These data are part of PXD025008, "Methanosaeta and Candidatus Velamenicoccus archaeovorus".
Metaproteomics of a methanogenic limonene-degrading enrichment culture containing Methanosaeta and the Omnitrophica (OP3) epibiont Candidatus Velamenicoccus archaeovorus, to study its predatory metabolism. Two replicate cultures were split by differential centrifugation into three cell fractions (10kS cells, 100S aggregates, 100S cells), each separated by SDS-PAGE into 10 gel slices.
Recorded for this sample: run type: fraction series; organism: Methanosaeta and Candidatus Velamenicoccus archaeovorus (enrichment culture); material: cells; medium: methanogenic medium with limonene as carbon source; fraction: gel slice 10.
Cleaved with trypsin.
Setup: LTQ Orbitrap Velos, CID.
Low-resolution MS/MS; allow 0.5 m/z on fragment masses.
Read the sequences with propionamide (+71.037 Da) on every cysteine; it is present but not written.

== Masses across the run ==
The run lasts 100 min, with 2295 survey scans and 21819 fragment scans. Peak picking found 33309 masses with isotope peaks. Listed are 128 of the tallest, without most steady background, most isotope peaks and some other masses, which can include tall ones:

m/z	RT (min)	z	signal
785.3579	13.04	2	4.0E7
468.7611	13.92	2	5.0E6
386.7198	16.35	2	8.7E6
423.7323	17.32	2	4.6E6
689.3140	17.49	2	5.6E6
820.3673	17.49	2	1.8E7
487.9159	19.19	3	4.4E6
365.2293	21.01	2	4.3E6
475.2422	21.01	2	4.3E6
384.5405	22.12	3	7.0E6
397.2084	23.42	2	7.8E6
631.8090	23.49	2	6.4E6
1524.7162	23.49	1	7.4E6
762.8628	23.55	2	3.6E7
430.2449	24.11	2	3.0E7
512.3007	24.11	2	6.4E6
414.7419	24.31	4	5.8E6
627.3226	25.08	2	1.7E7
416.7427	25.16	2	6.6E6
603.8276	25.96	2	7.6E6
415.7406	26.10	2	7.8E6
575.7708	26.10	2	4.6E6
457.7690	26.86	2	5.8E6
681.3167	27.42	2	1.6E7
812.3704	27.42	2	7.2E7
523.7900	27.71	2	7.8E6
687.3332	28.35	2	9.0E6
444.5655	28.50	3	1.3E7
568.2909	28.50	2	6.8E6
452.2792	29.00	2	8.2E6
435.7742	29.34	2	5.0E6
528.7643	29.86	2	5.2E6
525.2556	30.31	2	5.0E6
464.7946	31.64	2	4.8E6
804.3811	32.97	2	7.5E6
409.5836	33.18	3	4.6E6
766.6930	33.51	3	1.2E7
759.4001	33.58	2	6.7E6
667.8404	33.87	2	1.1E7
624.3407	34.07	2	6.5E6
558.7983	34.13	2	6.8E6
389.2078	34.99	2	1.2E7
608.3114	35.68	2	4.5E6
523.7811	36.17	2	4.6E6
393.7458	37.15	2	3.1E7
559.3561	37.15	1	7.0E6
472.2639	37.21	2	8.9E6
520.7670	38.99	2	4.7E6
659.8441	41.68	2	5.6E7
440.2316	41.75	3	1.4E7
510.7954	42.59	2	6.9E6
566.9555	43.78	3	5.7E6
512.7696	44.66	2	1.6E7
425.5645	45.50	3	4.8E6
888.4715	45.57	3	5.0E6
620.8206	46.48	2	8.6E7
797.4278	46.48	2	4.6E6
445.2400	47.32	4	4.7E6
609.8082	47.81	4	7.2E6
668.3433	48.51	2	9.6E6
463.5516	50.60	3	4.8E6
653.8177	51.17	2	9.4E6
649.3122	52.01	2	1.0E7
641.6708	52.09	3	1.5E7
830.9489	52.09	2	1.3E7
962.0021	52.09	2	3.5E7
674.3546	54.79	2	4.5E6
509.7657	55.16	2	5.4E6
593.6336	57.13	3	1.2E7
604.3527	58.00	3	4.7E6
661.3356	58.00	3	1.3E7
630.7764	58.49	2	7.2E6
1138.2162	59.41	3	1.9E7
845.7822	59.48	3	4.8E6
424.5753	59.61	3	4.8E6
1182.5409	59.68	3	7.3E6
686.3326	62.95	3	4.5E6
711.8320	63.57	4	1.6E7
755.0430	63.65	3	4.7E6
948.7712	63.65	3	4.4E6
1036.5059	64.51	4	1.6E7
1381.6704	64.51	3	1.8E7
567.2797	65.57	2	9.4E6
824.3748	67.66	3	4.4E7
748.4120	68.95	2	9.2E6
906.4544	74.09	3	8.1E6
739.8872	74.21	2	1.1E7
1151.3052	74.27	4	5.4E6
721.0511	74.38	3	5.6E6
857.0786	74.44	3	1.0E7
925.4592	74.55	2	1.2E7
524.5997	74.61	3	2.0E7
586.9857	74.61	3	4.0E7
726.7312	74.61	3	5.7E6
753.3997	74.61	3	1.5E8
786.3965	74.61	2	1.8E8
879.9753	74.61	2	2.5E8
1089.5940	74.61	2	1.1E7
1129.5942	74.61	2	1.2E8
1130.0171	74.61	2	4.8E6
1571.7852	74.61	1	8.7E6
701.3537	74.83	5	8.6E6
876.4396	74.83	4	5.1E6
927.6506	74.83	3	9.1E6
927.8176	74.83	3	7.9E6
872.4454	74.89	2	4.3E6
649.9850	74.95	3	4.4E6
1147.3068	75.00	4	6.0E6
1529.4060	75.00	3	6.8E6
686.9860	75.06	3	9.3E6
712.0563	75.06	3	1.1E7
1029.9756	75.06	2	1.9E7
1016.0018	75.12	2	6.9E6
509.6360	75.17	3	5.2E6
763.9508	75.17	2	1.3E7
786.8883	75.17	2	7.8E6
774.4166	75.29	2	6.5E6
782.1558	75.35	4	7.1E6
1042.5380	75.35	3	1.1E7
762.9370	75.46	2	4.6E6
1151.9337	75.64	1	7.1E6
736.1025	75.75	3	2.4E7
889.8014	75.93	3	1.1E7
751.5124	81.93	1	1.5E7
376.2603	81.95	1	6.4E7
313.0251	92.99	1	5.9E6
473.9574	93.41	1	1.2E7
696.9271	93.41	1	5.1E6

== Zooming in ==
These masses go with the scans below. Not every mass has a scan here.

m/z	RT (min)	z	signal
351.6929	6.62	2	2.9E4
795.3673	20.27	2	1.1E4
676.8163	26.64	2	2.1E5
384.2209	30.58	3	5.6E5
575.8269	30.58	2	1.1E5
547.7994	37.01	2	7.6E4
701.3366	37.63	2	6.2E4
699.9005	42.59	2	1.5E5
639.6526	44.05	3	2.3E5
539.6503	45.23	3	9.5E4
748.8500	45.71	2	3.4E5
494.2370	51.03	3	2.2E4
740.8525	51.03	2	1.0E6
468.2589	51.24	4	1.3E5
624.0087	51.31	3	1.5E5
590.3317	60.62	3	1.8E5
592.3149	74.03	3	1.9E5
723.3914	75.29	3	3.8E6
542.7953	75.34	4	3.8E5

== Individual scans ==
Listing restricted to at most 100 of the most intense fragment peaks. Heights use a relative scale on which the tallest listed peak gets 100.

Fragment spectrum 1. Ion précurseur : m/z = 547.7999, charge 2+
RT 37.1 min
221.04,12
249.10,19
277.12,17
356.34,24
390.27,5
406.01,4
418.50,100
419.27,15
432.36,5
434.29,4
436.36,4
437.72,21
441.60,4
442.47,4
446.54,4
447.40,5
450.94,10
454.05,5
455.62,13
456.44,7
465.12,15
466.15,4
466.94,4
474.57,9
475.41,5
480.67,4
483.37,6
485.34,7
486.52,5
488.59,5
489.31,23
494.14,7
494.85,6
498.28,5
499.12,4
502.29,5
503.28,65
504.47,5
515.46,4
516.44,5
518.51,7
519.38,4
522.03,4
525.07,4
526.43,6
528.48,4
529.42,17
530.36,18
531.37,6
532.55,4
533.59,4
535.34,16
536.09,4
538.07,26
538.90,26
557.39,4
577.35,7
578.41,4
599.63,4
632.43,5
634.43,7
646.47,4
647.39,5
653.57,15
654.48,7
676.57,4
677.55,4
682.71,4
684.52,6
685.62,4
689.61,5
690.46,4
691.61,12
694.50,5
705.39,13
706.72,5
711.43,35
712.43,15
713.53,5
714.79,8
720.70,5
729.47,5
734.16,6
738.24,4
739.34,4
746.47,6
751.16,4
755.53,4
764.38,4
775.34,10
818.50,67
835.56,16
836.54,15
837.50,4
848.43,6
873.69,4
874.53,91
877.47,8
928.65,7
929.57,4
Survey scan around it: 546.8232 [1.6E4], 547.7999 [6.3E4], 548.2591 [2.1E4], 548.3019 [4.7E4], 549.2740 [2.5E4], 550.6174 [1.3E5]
Interpreted peaks:
ion	m/z
y2 +MA	221.04
y5 +EQV	577.35
y6 +K	705.39
y7 +L	818.50
b2 +YI	277.12
b3 +L	390.27
b5 +KE	647.39
b6 +Q	775.34
b7 +V	874.53
b8++ +M	503.28
a2	249.10
Proposed sequence: YILKEQVMA (very high)

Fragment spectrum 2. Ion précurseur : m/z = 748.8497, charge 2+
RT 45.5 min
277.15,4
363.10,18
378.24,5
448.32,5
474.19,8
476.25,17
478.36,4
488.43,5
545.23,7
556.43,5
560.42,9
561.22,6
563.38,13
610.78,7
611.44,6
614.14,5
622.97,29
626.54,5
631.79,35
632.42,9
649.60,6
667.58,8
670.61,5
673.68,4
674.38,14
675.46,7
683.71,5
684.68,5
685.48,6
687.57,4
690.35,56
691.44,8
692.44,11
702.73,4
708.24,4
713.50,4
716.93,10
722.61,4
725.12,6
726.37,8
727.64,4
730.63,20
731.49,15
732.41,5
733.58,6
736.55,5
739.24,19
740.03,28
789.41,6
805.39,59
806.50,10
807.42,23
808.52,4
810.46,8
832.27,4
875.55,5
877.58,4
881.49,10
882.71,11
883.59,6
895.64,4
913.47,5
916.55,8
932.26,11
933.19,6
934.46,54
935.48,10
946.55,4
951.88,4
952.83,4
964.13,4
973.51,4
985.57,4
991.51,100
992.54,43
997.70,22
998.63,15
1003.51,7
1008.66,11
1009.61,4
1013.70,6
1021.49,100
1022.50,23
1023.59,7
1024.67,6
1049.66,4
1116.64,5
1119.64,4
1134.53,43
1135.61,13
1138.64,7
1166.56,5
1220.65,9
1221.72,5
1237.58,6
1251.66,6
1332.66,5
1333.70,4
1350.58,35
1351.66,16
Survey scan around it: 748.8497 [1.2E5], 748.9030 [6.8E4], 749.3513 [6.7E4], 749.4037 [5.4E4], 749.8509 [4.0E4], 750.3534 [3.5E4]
Interpreted peaks:
ion	m/z
y4	478.36
y6 +PD	690.35
y7 +D	805.39
y8 +E	934.46
y9 +S	1021.49
y10 +L	1134.53
y11++ +Q	631.79
b3 +SFQ	363.10
b4 +L	476.25
b5 +S	563.38
b6 +E	692.44
b7 +D	807.42
b10 +PDM(ox)	1166.56
b11 +A	1237.58
b12 +L	1350.58
y9-H2O	1003.51
y11-H2O++	622.97
b5-H2O	545.23
b6-H2O	674.38
b7-H2O	789.41
b12-H2O	1332.66
a4	448.32
parent-H2O++	740.03
y6 13C	691.44
y7 13C	806.50
b7 13C	808.52
y8 13C	935.48
y9 13C	1022.50
y10 13C	1135.61
b12 13C	1351.66
Proposed sequence: SFQLSEDPDM(ox)ALK (very high)

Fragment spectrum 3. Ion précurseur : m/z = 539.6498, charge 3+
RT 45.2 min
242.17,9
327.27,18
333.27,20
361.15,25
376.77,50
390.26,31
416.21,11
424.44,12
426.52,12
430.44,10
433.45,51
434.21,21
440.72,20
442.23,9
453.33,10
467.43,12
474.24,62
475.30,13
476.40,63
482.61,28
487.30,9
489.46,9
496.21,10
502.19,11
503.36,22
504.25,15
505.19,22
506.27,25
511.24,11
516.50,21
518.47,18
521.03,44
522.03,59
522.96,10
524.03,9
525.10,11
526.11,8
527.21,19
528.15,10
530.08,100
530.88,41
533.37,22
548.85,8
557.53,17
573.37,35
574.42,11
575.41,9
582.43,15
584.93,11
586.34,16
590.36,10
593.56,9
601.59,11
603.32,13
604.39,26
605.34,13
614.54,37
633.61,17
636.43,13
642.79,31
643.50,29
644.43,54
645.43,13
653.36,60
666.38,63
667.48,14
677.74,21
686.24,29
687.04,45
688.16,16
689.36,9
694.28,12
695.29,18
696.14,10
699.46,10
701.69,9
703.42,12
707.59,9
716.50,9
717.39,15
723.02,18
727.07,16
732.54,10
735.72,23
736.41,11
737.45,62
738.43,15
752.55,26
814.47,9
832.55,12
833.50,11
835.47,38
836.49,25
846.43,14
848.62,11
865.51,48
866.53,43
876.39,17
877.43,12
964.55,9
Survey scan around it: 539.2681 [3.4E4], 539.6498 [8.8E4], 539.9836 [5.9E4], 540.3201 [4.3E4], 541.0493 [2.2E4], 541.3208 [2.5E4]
Interpreted peaks:
ion	m/z
y3 +SVK	333.27
y4 +G	390.26
y5 +L	503.36
y6 +Y	666.38
y7 +A	737.45
y8 +Q	865.51
y8++	433.45
y9 +V	964.55
y10++ +A	518.47
b5++	242.17
b6 +V	582.43
b7 +A	653.36
b7++	327.27
b8 +V	752.55
b8++	376.77
b10++ +QA	476.40
b12++ +YL	614.54
b13++ +G	642.79
b7-NH3	636.43
y6 13C	667.48
y7 13C	738.43
Proposed sequence: KVPASVAVQAYLGSVK (very high)

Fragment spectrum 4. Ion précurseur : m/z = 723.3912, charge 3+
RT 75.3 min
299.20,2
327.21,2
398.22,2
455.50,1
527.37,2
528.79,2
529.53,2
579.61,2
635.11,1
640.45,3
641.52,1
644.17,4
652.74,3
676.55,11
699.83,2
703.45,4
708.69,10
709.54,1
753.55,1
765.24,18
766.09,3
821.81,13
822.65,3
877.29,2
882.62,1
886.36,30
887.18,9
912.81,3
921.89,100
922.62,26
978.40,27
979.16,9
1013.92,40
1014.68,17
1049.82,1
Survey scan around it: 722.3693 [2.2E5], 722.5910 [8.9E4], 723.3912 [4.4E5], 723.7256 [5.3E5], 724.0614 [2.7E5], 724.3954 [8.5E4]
Interpreted peaks:
ion	m/z
y9++	528.79
y11++ +ET	644.17
y12++ +E	708.69
y13++ +I	765.24
y14++ +L	821.81
y15++ +E	886.36
y16++ +A	921.89
y17++ +I	978.40
y17+++	652.74
y18++ +A	1013.92
b4	327.21
b6 +AE	527.37
b7 +L	640.45
b8 +I	753.55
a4	299.20
b7 13C	641.52
Proposed sequence: AAAIAELIEETFDQHGLVLK (very high)

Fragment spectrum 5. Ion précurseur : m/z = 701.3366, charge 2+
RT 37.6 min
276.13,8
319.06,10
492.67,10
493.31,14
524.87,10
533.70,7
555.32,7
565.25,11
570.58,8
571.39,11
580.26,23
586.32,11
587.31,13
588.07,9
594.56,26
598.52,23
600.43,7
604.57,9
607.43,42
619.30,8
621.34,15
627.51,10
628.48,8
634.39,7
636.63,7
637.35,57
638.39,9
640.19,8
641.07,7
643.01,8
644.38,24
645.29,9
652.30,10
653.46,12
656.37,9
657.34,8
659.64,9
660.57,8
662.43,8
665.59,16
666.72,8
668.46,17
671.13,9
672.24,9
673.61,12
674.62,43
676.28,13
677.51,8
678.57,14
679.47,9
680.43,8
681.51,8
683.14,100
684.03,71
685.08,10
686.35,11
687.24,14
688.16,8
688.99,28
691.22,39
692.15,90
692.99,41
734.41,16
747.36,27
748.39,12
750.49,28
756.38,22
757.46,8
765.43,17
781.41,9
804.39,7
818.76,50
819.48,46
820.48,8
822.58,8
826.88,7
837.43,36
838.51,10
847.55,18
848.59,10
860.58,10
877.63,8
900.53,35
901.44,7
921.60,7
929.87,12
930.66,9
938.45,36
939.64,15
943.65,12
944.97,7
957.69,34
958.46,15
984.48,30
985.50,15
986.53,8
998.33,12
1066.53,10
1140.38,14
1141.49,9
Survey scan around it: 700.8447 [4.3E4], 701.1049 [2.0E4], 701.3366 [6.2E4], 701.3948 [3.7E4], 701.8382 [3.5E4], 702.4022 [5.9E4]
Interpreted peaks:
ion	m/z
y5	493.31
y6 +S	580.26
y7 +G	637.35
y8 +L	750.49
y9 +S	837.43
y10 +T	938.45
y11 +Q	1066.53
y11++	533.70
y12++ +F	607.43
b5	565.25
b6 +S	652.30
b7 +L	765.43
y7-H2O	619.30
y10-NH3	921.60
b6-H2O	634.39
b7-H2O	747.36
b8-H2O	804.39
parent-H2O++	692.15
y7 13C	638.39
b7-H2O 13C	748.39
y9 13C	838.51
y10 13C	939.64
Proposed sequence: GMFQTSLGSTGSTK (very high)

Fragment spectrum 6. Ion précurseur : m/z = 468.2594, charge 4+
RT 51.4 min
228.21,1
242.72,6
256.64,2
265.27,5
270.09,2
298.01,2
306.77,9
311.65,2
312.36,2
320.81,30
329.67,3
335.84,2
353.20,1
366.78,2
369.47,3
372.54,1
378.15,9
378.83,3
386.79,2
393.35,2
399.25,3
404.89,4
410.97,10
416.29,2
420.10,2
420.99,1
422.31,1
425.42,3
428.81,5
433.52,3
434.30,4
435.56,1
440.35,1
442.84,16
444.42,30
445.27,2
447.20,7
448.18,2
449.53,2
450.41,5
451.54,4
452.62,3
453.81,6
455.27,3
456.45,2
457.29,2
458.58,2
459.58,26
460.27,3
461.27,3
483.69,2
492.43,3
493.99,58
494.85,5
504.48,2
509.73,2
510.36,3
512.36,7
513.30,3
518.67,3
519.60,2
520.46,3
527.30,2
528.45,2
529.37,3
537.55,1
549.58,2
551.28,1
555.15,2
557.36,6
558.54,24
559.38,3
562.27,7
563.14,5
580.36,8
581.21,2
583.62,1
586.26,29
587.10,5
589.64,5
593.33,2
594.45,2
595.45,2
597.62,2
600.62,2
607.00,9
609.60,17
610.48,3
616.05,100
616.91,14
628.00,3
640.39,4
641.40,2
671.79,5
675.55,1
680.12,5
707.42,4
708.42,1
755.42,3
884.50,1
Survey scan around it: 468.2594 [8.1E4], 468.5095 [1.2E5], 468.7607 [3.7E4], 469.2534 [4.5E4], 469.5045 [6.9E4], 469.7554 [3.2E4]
Interpreted peaks:
ion	m/z
y7++	444.42
y8++ +V	493.99
y9++ +E	558.54
y10++ +D	616.05
y10+++	410.97
b4	512.36
b5 +Q	640.39
b5++	320.81
b6++ +D	378.15
b7++ +E	442.84
y10-H2O++	607.00
b4 13C	513.30
b5 13C	641.40
Proposed sequence: IRELQDEVDRLSQIR (very high)

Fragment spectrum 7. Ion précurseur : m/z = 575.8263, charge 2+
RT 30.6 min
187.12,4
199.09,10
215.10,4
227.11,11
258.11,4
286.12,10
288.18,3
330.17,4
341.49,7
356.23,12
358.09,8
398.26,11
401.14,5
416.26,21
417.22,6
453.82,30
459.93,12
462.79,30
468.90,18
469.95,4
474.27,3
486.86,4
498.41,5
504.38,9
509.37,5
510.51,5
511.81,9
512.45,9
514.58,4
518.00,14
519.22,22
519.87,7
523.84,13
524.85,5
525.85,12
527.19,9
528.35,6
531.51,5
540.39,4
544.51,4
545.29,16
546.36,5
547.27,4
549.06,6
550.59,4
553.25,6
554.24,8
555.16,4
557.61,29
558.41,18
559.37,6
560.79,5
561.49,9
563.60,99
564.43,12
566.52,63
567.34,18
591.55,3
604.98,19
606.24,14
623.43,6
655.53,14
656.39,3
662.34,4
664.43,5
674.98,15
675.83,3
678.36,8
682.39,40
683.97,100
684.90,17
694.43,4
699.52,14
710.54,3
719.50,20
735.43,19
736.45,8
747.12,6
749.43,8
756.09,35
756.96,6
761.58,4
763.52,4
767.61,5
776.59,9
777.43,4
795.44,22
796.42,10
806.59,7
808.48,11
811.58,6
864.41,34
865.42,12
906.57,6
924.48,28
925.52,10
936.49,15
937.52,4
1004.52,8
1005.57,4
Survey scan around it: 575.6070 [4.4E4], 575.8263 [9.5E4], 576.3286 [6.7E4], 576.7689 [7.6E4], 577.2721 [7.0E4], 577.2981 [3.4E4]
Interpreted peaks:
ion	m/z
y4	416.26
y5 +E	545.29
y6 +H	682.39
y7 +L	795.44
y8 +E	924.48
y8++	462.79
b2 +LL	227.11
b3 +E	356.23
b5 +LH	606.24
b6 +E	735.43
b9 +PTA	1004.52
y6-H2O	664.43
y8-H2O	906.57
y8-H2O++	453.82
a2	199.09
y4-H2O or y7++	398.26
parent-H2O++	566.52
y4 13C	417.22
y5 13C	546.36
b6 13C	736.45
y7 13C	796.42
y8 13C	925.52
b9 13C	1005.57
Proposed sequence: LLELHEPTAK (very high)

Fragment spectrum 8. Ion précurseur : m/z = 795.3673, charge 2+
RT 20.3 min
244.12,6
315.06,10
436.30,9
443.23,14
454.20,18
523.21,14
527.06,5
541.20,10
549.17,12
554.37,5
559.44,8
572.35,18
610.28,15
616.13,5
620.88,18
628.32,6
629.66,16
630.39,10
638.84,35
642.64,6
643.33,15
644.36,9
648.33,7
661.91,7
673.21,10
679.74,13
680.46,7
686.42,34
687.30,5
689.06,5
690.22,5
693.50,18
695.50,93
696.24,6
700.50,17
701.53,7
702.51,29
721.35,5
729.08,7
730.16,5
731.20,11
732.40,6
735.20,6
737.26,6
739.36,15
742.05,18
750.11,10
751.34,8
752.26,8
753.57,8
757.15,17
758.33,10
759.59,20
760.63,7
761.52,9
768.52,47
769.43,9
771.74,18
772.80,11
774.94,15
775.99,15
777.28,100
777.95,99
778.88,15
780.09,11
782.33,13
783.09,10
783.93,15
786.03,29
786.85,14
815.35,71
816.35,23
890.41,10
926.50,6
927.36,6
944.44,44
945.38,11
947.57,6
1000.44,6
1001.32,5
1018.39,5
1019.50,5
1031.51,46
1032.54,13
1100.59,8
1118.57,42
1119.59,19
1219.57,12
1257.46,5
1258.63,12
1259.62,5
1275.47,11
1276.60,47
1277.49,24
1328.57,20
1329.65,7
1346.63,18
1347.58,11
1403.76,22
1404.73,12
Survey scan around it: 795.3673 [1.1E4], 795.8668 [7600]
Interpreted peaks:
ion	m/z
y2 +PK	244.12
y4 +QA	443.23
y5 +E	572.35
y6 +A	643.33
y7 +G	700.50
y8 +N(deam)	815.35
y9 +E	944.44
y10 +S	1031.51
y11 +S	1118.57
y12 +T	1219.57
y12++	610.28
y13 +G	1276.60
y13++	638.84
y14++ +I	695.50
b6	559.44
b9 +SEN(deam)	890.41
b10 +G	947.57
b11 +A	1018.39
b13 +EQ	1275.47
b14 +A	1346.63
y5-H2O	554.37
y9-H2O	926.50
y11-H2O	1100.59
y14-H2O++	686.42
b5-H2O	454.20
b7-H2O	628.32
b11-H2O	1000.44
b13-H2O	1257.46
b14-H2O	1328.57
y13-H2O or b13-NH3	1258.63
y7 13C	701.53
y8 13C	816.35
y9 13C	945.38
y10 13C	1032.54
y11 13C	1119.59
y13 13C	1277.49
b14 13C	1347.58
Proposed sequence: EAIGTSSEN(deam)GAEQAPK (very high)

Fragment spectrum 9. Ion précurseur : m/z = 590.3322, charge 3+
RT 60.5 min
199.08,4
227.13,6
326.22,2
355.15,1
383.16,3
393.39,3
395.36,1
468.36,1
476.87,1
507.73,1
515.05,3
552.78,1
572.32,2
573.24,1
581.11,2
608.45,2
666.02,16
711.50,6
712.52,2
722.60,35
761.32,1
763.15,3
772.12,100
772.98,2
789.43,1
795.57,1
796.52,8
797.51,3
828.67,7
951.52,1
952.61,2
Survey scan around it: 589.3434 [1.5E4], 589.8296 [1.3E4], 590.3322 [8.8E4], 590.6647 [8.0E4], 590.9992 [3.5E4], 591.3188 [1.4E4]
Interpreted peaks:
ion	m/z
y6++	393.39
y10++	608.45
y11++ +D	666.02
y12++ +I	722.60
y13++ +V	772.12
y13+++	515.05
y14++ +L	828.67
b2 +IL	227.13
b3 +V	326.22
a2	199.08
Proposed sequence: ILVIDDEADIREIVR (very high)

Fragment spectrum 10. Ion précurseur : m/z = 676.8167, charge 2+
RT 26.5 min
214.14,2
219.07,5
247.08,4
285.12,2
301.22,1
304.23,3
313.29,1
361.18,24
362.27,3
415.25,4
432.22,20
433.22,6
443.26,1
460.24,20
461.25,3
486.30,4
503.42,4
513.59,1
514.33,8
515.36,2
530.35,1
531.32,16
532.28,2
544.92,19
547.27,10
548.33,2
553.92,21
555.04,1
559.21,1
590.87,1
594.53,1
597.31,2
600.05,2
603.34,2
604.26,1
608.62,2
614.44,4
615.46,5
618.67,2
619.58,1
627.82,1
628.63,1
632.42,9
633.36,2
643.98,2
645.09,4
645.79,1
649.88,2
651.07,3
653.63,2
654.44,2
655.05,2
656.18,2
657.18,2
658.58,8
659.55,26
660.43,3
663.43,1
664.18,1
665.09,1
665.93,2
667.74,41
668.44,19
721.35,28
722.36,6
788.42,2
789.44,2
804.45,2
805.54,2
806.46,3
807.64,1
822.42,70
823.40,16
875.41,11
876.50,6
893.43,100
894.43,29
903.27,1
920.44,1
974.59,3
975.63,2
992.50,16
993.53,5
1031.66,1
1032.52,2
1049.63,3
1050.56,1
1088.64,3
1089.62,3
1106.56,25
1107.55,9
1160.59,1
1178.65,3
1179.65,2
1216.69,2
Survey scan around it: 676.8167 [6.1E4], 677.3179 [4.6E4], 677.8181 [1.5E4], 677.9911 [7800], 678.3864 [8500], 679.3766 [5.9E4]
Interpreted peaks:
ion	m/z
y2 +ER	304.23
y3 +E	433.22
y4 +N	547.27
y5 +C	721.35
y6 +T	822.42
y7 +A	893.43
y8 +V	992.50
y9 +N	1106.56
y9++	553.92
y10++ +V	603.34
b2 +FV	247.08
b4 +NV	460.24
b5 +A	531.32
b6 +T	632.42
b7 +C	806.46
b9 +NE	1049.63
b10 +E	1178.65
y3-H2O	415.25
y7-H2O	875.41
y8-H2O	974.59
y9-H2O	1088.64
y9-H2O++	544.92
b5-NH3	514.33
b6-H2O	614.44
b6-NH3	615.46
b7-H2O	788.42
b7-NH3	789.44
a4	432.22
a5	503.42
b3 or y5++	361.18
parent-H2O++	667.74
b4 13C	461.25
b5-NH3 13C	515.36
b5 13C	532.28
y4 13C	548.33
b6 13C	633.36
y5 13C	722.36
b7 13C	807.64
y6 13C	823.40
y7-H2O 13C	876.50
y7 13C	894.43
y8-H2O 13C	975.63
y8 13C	993.53
b9 13C	1050.56
y9 13C	1107.55
b10 13C	1179.65
Proposed sequence: FVNVATCNEER (very high)

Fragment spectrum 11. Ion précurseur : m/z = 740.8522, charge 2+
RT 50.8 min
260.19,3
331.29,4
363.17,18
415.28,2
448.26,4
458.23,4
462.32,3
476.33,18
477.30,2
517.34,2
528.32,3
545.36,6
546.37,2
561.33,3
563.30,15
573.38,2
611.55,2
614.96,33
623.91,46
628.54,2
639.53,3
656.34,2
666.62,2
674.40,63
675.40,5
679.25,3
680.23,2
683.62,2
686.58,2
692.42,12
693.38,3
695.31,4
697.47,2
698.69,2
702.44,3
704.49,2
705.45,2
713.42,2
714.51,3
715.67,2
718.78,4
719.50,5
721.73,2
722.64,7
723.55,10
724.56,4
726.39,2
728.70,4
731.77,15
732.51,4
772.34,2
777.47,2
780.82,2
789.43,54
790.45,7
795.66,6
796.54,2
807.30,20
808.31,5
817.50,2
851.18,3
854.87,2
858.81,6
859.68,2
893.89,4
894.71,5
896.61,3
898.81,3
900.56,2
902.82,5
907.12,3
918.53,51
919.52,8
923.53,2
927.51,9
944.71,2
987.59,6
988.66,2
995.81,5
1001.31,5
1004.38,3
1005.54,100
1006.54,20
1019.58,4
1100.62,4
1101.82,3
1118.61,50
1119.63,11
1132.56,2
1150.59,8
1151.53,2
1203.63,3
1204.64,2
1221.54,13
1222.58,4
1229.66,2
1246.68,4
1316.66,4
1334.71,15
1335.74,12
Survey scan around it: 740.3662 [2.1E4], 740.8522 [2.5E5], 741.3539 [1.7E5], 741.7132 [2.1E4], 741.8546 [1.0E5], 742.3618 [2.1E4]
Against scan 2, this peptide measures about 15.99 Da lighter. Recurring here: scan 2's b3, b4, b5, b6 and b7. Moved by the same mass: scan 2's b10 to 1150.59, b11 to 1221.54, b12 to 1334.71, y4 to 462.32, y6 to 674.40.
Interpreted peaks:
ion	m/z
y2 +LK	260.19
y3 +A	331.29
y4 +M	462.32
y6 +PD	674.40
y7 +D	789.43
y8 +E	918.53
y9 +S	1005.54
y10 +L	1118.61
y11 +Q	1246.68
y11++	623.91
b3 +SFQ	363.17
b4 +L	476.33
b5 +S	563.30
b6 +E	692.42
b7 +D	807.30
b9 +PD	1019.58
b10 +M	1150.59
b11 +A	1221.54
b12 +L	1334.71
y6-H2O	656.34
y8-H2O	900.56
y9-H2O	987.59
y10-H2O	1100.62
y11-NH3	1229.66
y11-H2O++	614.96
b4-H2O	458.23
b5-H2O	545.36
b10-H2O	1132.56
b11-H2O	1203.63
b12-H2O	1316.66
a4	448.26
parent-H2O++	731.77
b4 13C	477.30
b6 13C	693.38
b7 13C	808.31
y8 13C	919.52
y9-H2O 13C	988.66
y9 13C	1006.54
y10-H2O 13C	1101.82
y10 13C	1119.63
b10 13C	1151.53
b11 13C	1222.58
b12 13C	1335.74
Proposed sequence: SFQLSEDPDMALK (very high)

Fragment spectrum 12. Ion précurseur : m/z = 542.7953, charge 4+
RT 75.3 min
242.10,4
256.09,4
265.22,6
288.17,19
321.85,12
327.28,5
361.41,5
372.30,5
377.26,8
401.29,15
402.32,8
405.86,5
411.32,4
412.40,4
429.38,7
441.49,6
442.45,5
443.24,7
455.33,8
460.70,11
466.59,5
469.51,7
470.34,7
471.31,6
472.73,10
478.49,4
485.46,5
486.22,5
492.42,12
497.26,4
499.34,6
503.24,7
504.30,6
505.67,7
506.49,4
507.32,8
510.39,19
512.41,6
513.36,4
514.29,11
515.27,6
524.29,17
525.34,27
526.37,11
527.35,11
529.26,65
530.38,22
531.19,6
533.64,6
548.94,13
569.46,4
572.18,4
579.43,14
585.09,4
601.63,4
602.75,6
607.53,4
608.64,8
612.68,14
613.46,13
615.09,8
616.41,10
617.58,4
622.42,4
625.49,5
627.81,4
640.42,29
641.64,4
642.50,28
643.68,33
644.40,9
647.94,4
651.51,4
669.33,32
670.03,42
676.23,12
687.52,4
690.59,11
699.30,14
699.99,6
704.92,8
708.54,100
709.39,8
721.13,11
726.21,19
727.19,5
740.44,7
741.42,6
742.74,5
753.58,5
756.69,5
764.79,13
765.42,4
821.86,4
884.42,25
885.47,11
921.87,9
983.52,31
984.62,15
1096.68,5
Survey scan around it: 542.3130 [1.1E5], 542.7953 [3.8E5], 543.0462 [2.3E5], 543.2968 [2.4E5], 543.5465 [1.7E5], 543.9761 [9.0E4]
Same neutral mass as scan 4, at another charge and at about the same time. Shared peaks include scan 4's b4, b7, b8, y11++, y12++, y13++ and y16++.
Interpreted peaks:
ion	m/z
y5	529.26
y10++	579.43
y11++ +E	643.68
y12++ +E	708.54
y12+++	472.73
y13++ +I	764.79
y16++ +AEL	921.87
y18+++ +AI	676.23
b4	327.28
b7 +AEL	640.42
b8 +I	753.58
y4-NH3 or y8++	455.33
y5 13C	530.38
Proposed sequence: AAAIAELIEETFDQHGLVLK (very high)

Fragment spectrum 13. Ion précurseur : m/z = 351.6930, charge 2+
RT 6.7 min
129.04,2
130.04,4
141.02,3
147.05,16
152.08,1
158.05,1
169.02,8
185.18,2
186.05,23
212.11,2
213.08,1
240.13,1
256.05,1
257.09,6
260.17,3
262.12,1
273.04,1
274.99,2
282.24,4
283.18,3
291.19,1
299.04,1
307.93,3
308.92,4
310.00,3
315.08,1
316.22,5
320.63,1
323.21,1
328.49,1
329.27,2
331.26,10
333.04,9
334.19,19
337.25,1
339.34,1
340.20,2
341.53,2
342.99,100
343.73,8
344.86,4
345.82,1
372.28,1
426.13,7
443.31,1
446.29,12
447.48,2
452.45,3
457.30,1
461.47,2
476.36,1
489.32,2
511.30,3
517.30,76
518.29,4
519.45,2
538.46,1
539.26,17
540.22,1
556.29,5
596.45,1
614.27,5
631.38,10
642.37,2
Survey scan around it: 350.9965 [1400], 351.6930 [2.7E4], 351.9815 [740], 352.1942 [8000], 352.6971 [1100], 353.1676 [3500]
Interpreted peaks:
ion	m/z
y1 +K	147.05
y2 +I	260.17
y3 +A	331.26
y4 +D	446.29
y5 +A	517.30
y6 +N	631.38
y6++	316.22
b2 +AN	186.05
b3 +A	257.09
b6 +DAI	556.29
y1-NH3	130.04
y6-NH3	614.27
b2-NH3	169.02
b5-NH3	426.13
b6-NH3	539.26
parent-H2O++	342.99
y4 13C	447.48
y5 13C	518.29
b6-NH3 13C	540.22
Proposed sequence: ANADAIK (high)

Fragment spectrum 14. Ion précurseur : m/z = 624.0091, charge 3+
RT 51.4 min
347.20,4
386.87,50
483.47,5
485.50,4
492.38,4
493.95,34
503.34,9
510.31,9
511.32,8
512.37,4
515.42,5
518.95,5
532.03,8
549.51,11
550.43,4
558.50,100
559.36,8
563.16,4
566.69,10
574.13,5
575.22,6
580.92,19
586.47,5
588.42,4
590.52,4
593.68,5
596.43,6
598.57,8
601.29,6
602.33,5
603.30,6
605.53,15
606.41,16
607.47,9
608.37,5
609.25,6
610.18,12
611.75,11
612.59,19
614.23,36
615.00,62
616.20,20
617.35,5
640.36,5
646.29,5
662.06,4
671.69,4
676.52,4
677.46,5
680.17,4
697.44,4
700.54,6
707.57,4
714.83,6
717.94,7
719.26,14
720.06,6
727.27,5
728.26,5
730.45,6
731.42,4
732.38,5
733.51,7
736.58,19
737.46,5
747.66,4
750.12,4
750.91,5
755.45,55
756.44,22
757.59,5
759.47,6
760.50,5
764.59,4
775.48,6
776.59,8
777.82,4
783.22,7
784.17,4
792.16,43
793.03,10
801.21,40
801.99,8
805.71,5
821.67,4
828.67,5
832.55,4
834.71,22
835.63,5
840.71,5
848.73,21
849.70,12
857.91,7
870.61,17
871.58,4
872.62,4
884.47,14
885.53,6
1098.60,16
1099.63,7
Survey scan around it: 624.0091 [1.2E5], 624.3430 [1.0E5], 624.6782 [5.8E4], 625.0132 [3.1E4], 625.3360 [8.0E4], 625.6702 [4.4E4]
The same neutral mass as scan 6, in a different charge state and at about the same time. Shared peaks include scan 6's b5, y8++ and y9++.
Interpreted peaks:
ion	m/z
y4	503.34
y6++ +RL	386.87
y8++ +VD	493.95
y9++ +E	558.50
y12++ +LQD	736.58
y13++ +E	801.21
b5	640.36
b6 +D	755.45
b7 +E	884.47
b9 +VD	1098.60
b13++	792.16
b14++ +I	848.73
y9-H2O++ or b9++	549.51
b6 13C	756.44
b7 13C	885.53
b9 13C	1099.63
Proposed sequence: IRELQDEVDRLSQIR (very high)

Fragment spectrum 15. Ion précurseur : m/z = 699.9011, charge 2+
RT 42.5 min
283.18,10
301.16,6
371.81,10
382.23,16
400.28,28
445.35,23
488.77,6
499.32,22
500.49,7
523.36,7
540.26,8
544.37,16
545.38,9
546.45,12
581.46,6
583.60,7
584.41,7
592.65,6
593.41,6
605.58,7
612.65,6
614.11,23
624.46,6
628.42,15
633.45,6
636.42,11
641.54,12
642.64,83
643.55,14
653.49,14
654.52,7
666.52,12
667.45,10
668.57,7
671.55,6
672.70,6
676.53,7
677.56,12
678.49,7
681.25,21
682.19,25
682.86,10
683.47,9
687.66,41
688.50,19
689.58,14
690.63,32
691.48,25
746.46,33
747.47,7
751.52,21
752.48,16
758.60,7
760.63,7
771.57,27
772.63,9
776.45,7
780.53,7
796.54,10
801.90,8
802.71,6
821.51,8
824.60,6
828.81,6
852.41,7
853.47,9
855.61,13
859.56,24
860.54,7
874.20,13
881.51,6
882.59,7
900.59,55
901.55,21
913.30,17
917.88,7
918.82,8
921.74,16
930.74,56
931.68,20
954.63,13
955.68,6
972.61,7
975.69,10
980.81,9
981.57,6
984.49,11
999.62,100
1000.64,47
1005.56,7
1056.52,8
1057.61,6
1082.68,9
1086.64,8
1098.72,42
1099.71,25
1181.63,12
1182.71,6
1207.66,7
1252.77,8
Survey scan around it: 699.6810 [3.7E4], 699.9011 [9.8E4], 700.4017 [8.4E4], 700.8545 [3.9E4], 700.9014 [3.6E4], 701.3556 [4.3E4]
Interpreted peaks:
ion	m/z
y5	445.35
y6 +V	544.37
y8 +QV	771.57
y9 +E	900.59
y10 +V	999.62
y11 +V	1098.72
y12++ +K	614.11
y13++ +G	642.64
b3 +DGK	301.16
b4 +V	400.28
b5 +V	499.32
b6 +E	628.42
b8 +QV	855.61
b9 +V	954.63
b11 +GA	1082.68
b12 +V	1181.63
b13 +A	1252.77
y9-H2O	882.59
b3-H2O	283.18
b4-H2O	382.23
parent-H2O++	690.63
y8 13C	772.63
y9 13C	901.55
b9 13C	955.68
y10 13C	1000.64
y11 13C	1099.71
b12 13C	1182.71
Proposed sequence: DGKVVEQVVGAVAK (very high)

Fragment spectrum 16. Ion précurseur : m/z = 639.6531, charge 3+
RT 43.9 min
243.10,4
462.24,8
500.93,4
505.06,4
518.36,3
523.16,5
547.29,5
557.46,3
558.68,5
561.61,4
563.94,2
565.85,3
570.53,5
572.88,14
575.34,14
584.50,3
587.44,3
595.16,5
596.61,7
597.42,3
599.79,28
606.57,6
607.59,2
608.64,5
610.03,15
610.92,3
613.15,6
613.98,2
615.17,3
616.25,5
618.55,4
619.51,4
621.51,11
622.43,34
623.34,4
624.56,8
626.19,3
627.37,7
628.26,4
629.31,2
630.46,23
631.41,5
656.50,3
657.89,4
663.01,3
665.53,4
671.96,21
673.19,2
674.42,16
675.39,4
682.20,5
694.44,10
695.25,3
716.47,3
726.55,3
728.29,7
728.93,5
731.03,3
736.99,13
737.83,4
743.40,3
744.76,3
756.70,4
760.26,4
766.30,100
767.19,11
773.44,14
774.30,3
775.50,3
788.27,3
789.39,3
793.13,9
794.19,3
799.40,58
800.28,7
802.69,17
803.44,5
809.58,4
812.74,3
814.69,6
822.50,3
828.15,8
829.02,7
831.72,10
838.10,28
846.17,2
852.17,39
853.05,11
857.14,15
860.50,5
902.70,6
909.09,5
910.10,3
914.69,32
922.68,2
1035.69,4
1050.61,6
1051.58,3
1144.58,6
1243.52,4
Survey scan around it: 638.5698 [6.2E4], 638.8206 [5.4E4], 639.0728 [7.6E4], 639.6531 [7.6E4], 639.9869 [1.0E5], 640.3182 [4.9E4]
Interpreted peaks:
ion	m/z
y4	462.24
y5 +L	575.34
y6 +V	674.42
y15++	838.10
b2 +LE	243.10
b10	1144.58
b10++	572.88
b11 +V	1243.52
b11++	622.43
b12++ +V	671.96
b14++ +LE	793.13
b15++ +K	857.14
b16++ +D	914.69
b16+++	610.03
y7 or y14++	773.44
y6 13C	675.39
Proposed sequence: LEESEGRDEVVVLEKDA (very high)

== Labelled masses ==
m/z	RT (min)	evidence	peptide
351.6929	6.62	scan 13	ANADAIK
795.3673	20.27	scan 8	EAIGTSSEN(deam)GAEQAPK
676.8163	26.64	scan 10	FVNVATCNEER
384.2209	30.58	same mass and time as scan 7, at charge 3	LLELHEPTAK
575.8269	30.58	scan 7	LLELHEPTAK
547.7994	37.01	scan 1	YILKEQVMA
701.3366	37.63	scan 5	GMFQTSLGSTGSTK
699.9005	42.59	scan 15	DGKVVEQVVGAVAK
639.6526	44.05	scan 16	LEESEGRDEVVVLEKDA
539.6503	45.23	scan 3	KVPASVAVQAYLGSVK
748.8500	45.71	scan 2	SFQLSEDPDM(ox)ALK
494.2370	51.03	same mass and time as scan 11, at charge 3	SFQLSEDPDMALK
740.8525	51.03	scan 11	SFQLSEDPDMALK
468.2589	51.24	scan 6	IRELQDEVDRLSQIR
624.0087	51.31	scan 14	IRELQDEVDRLSQIR
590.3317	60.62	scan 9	ILVIDDEADIREIVR
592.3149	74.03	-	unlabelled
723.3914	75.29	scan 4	AAAIAELIEETFDQHGLVLK
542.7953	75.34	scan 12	AAAIAELIEETFDQHGLVLK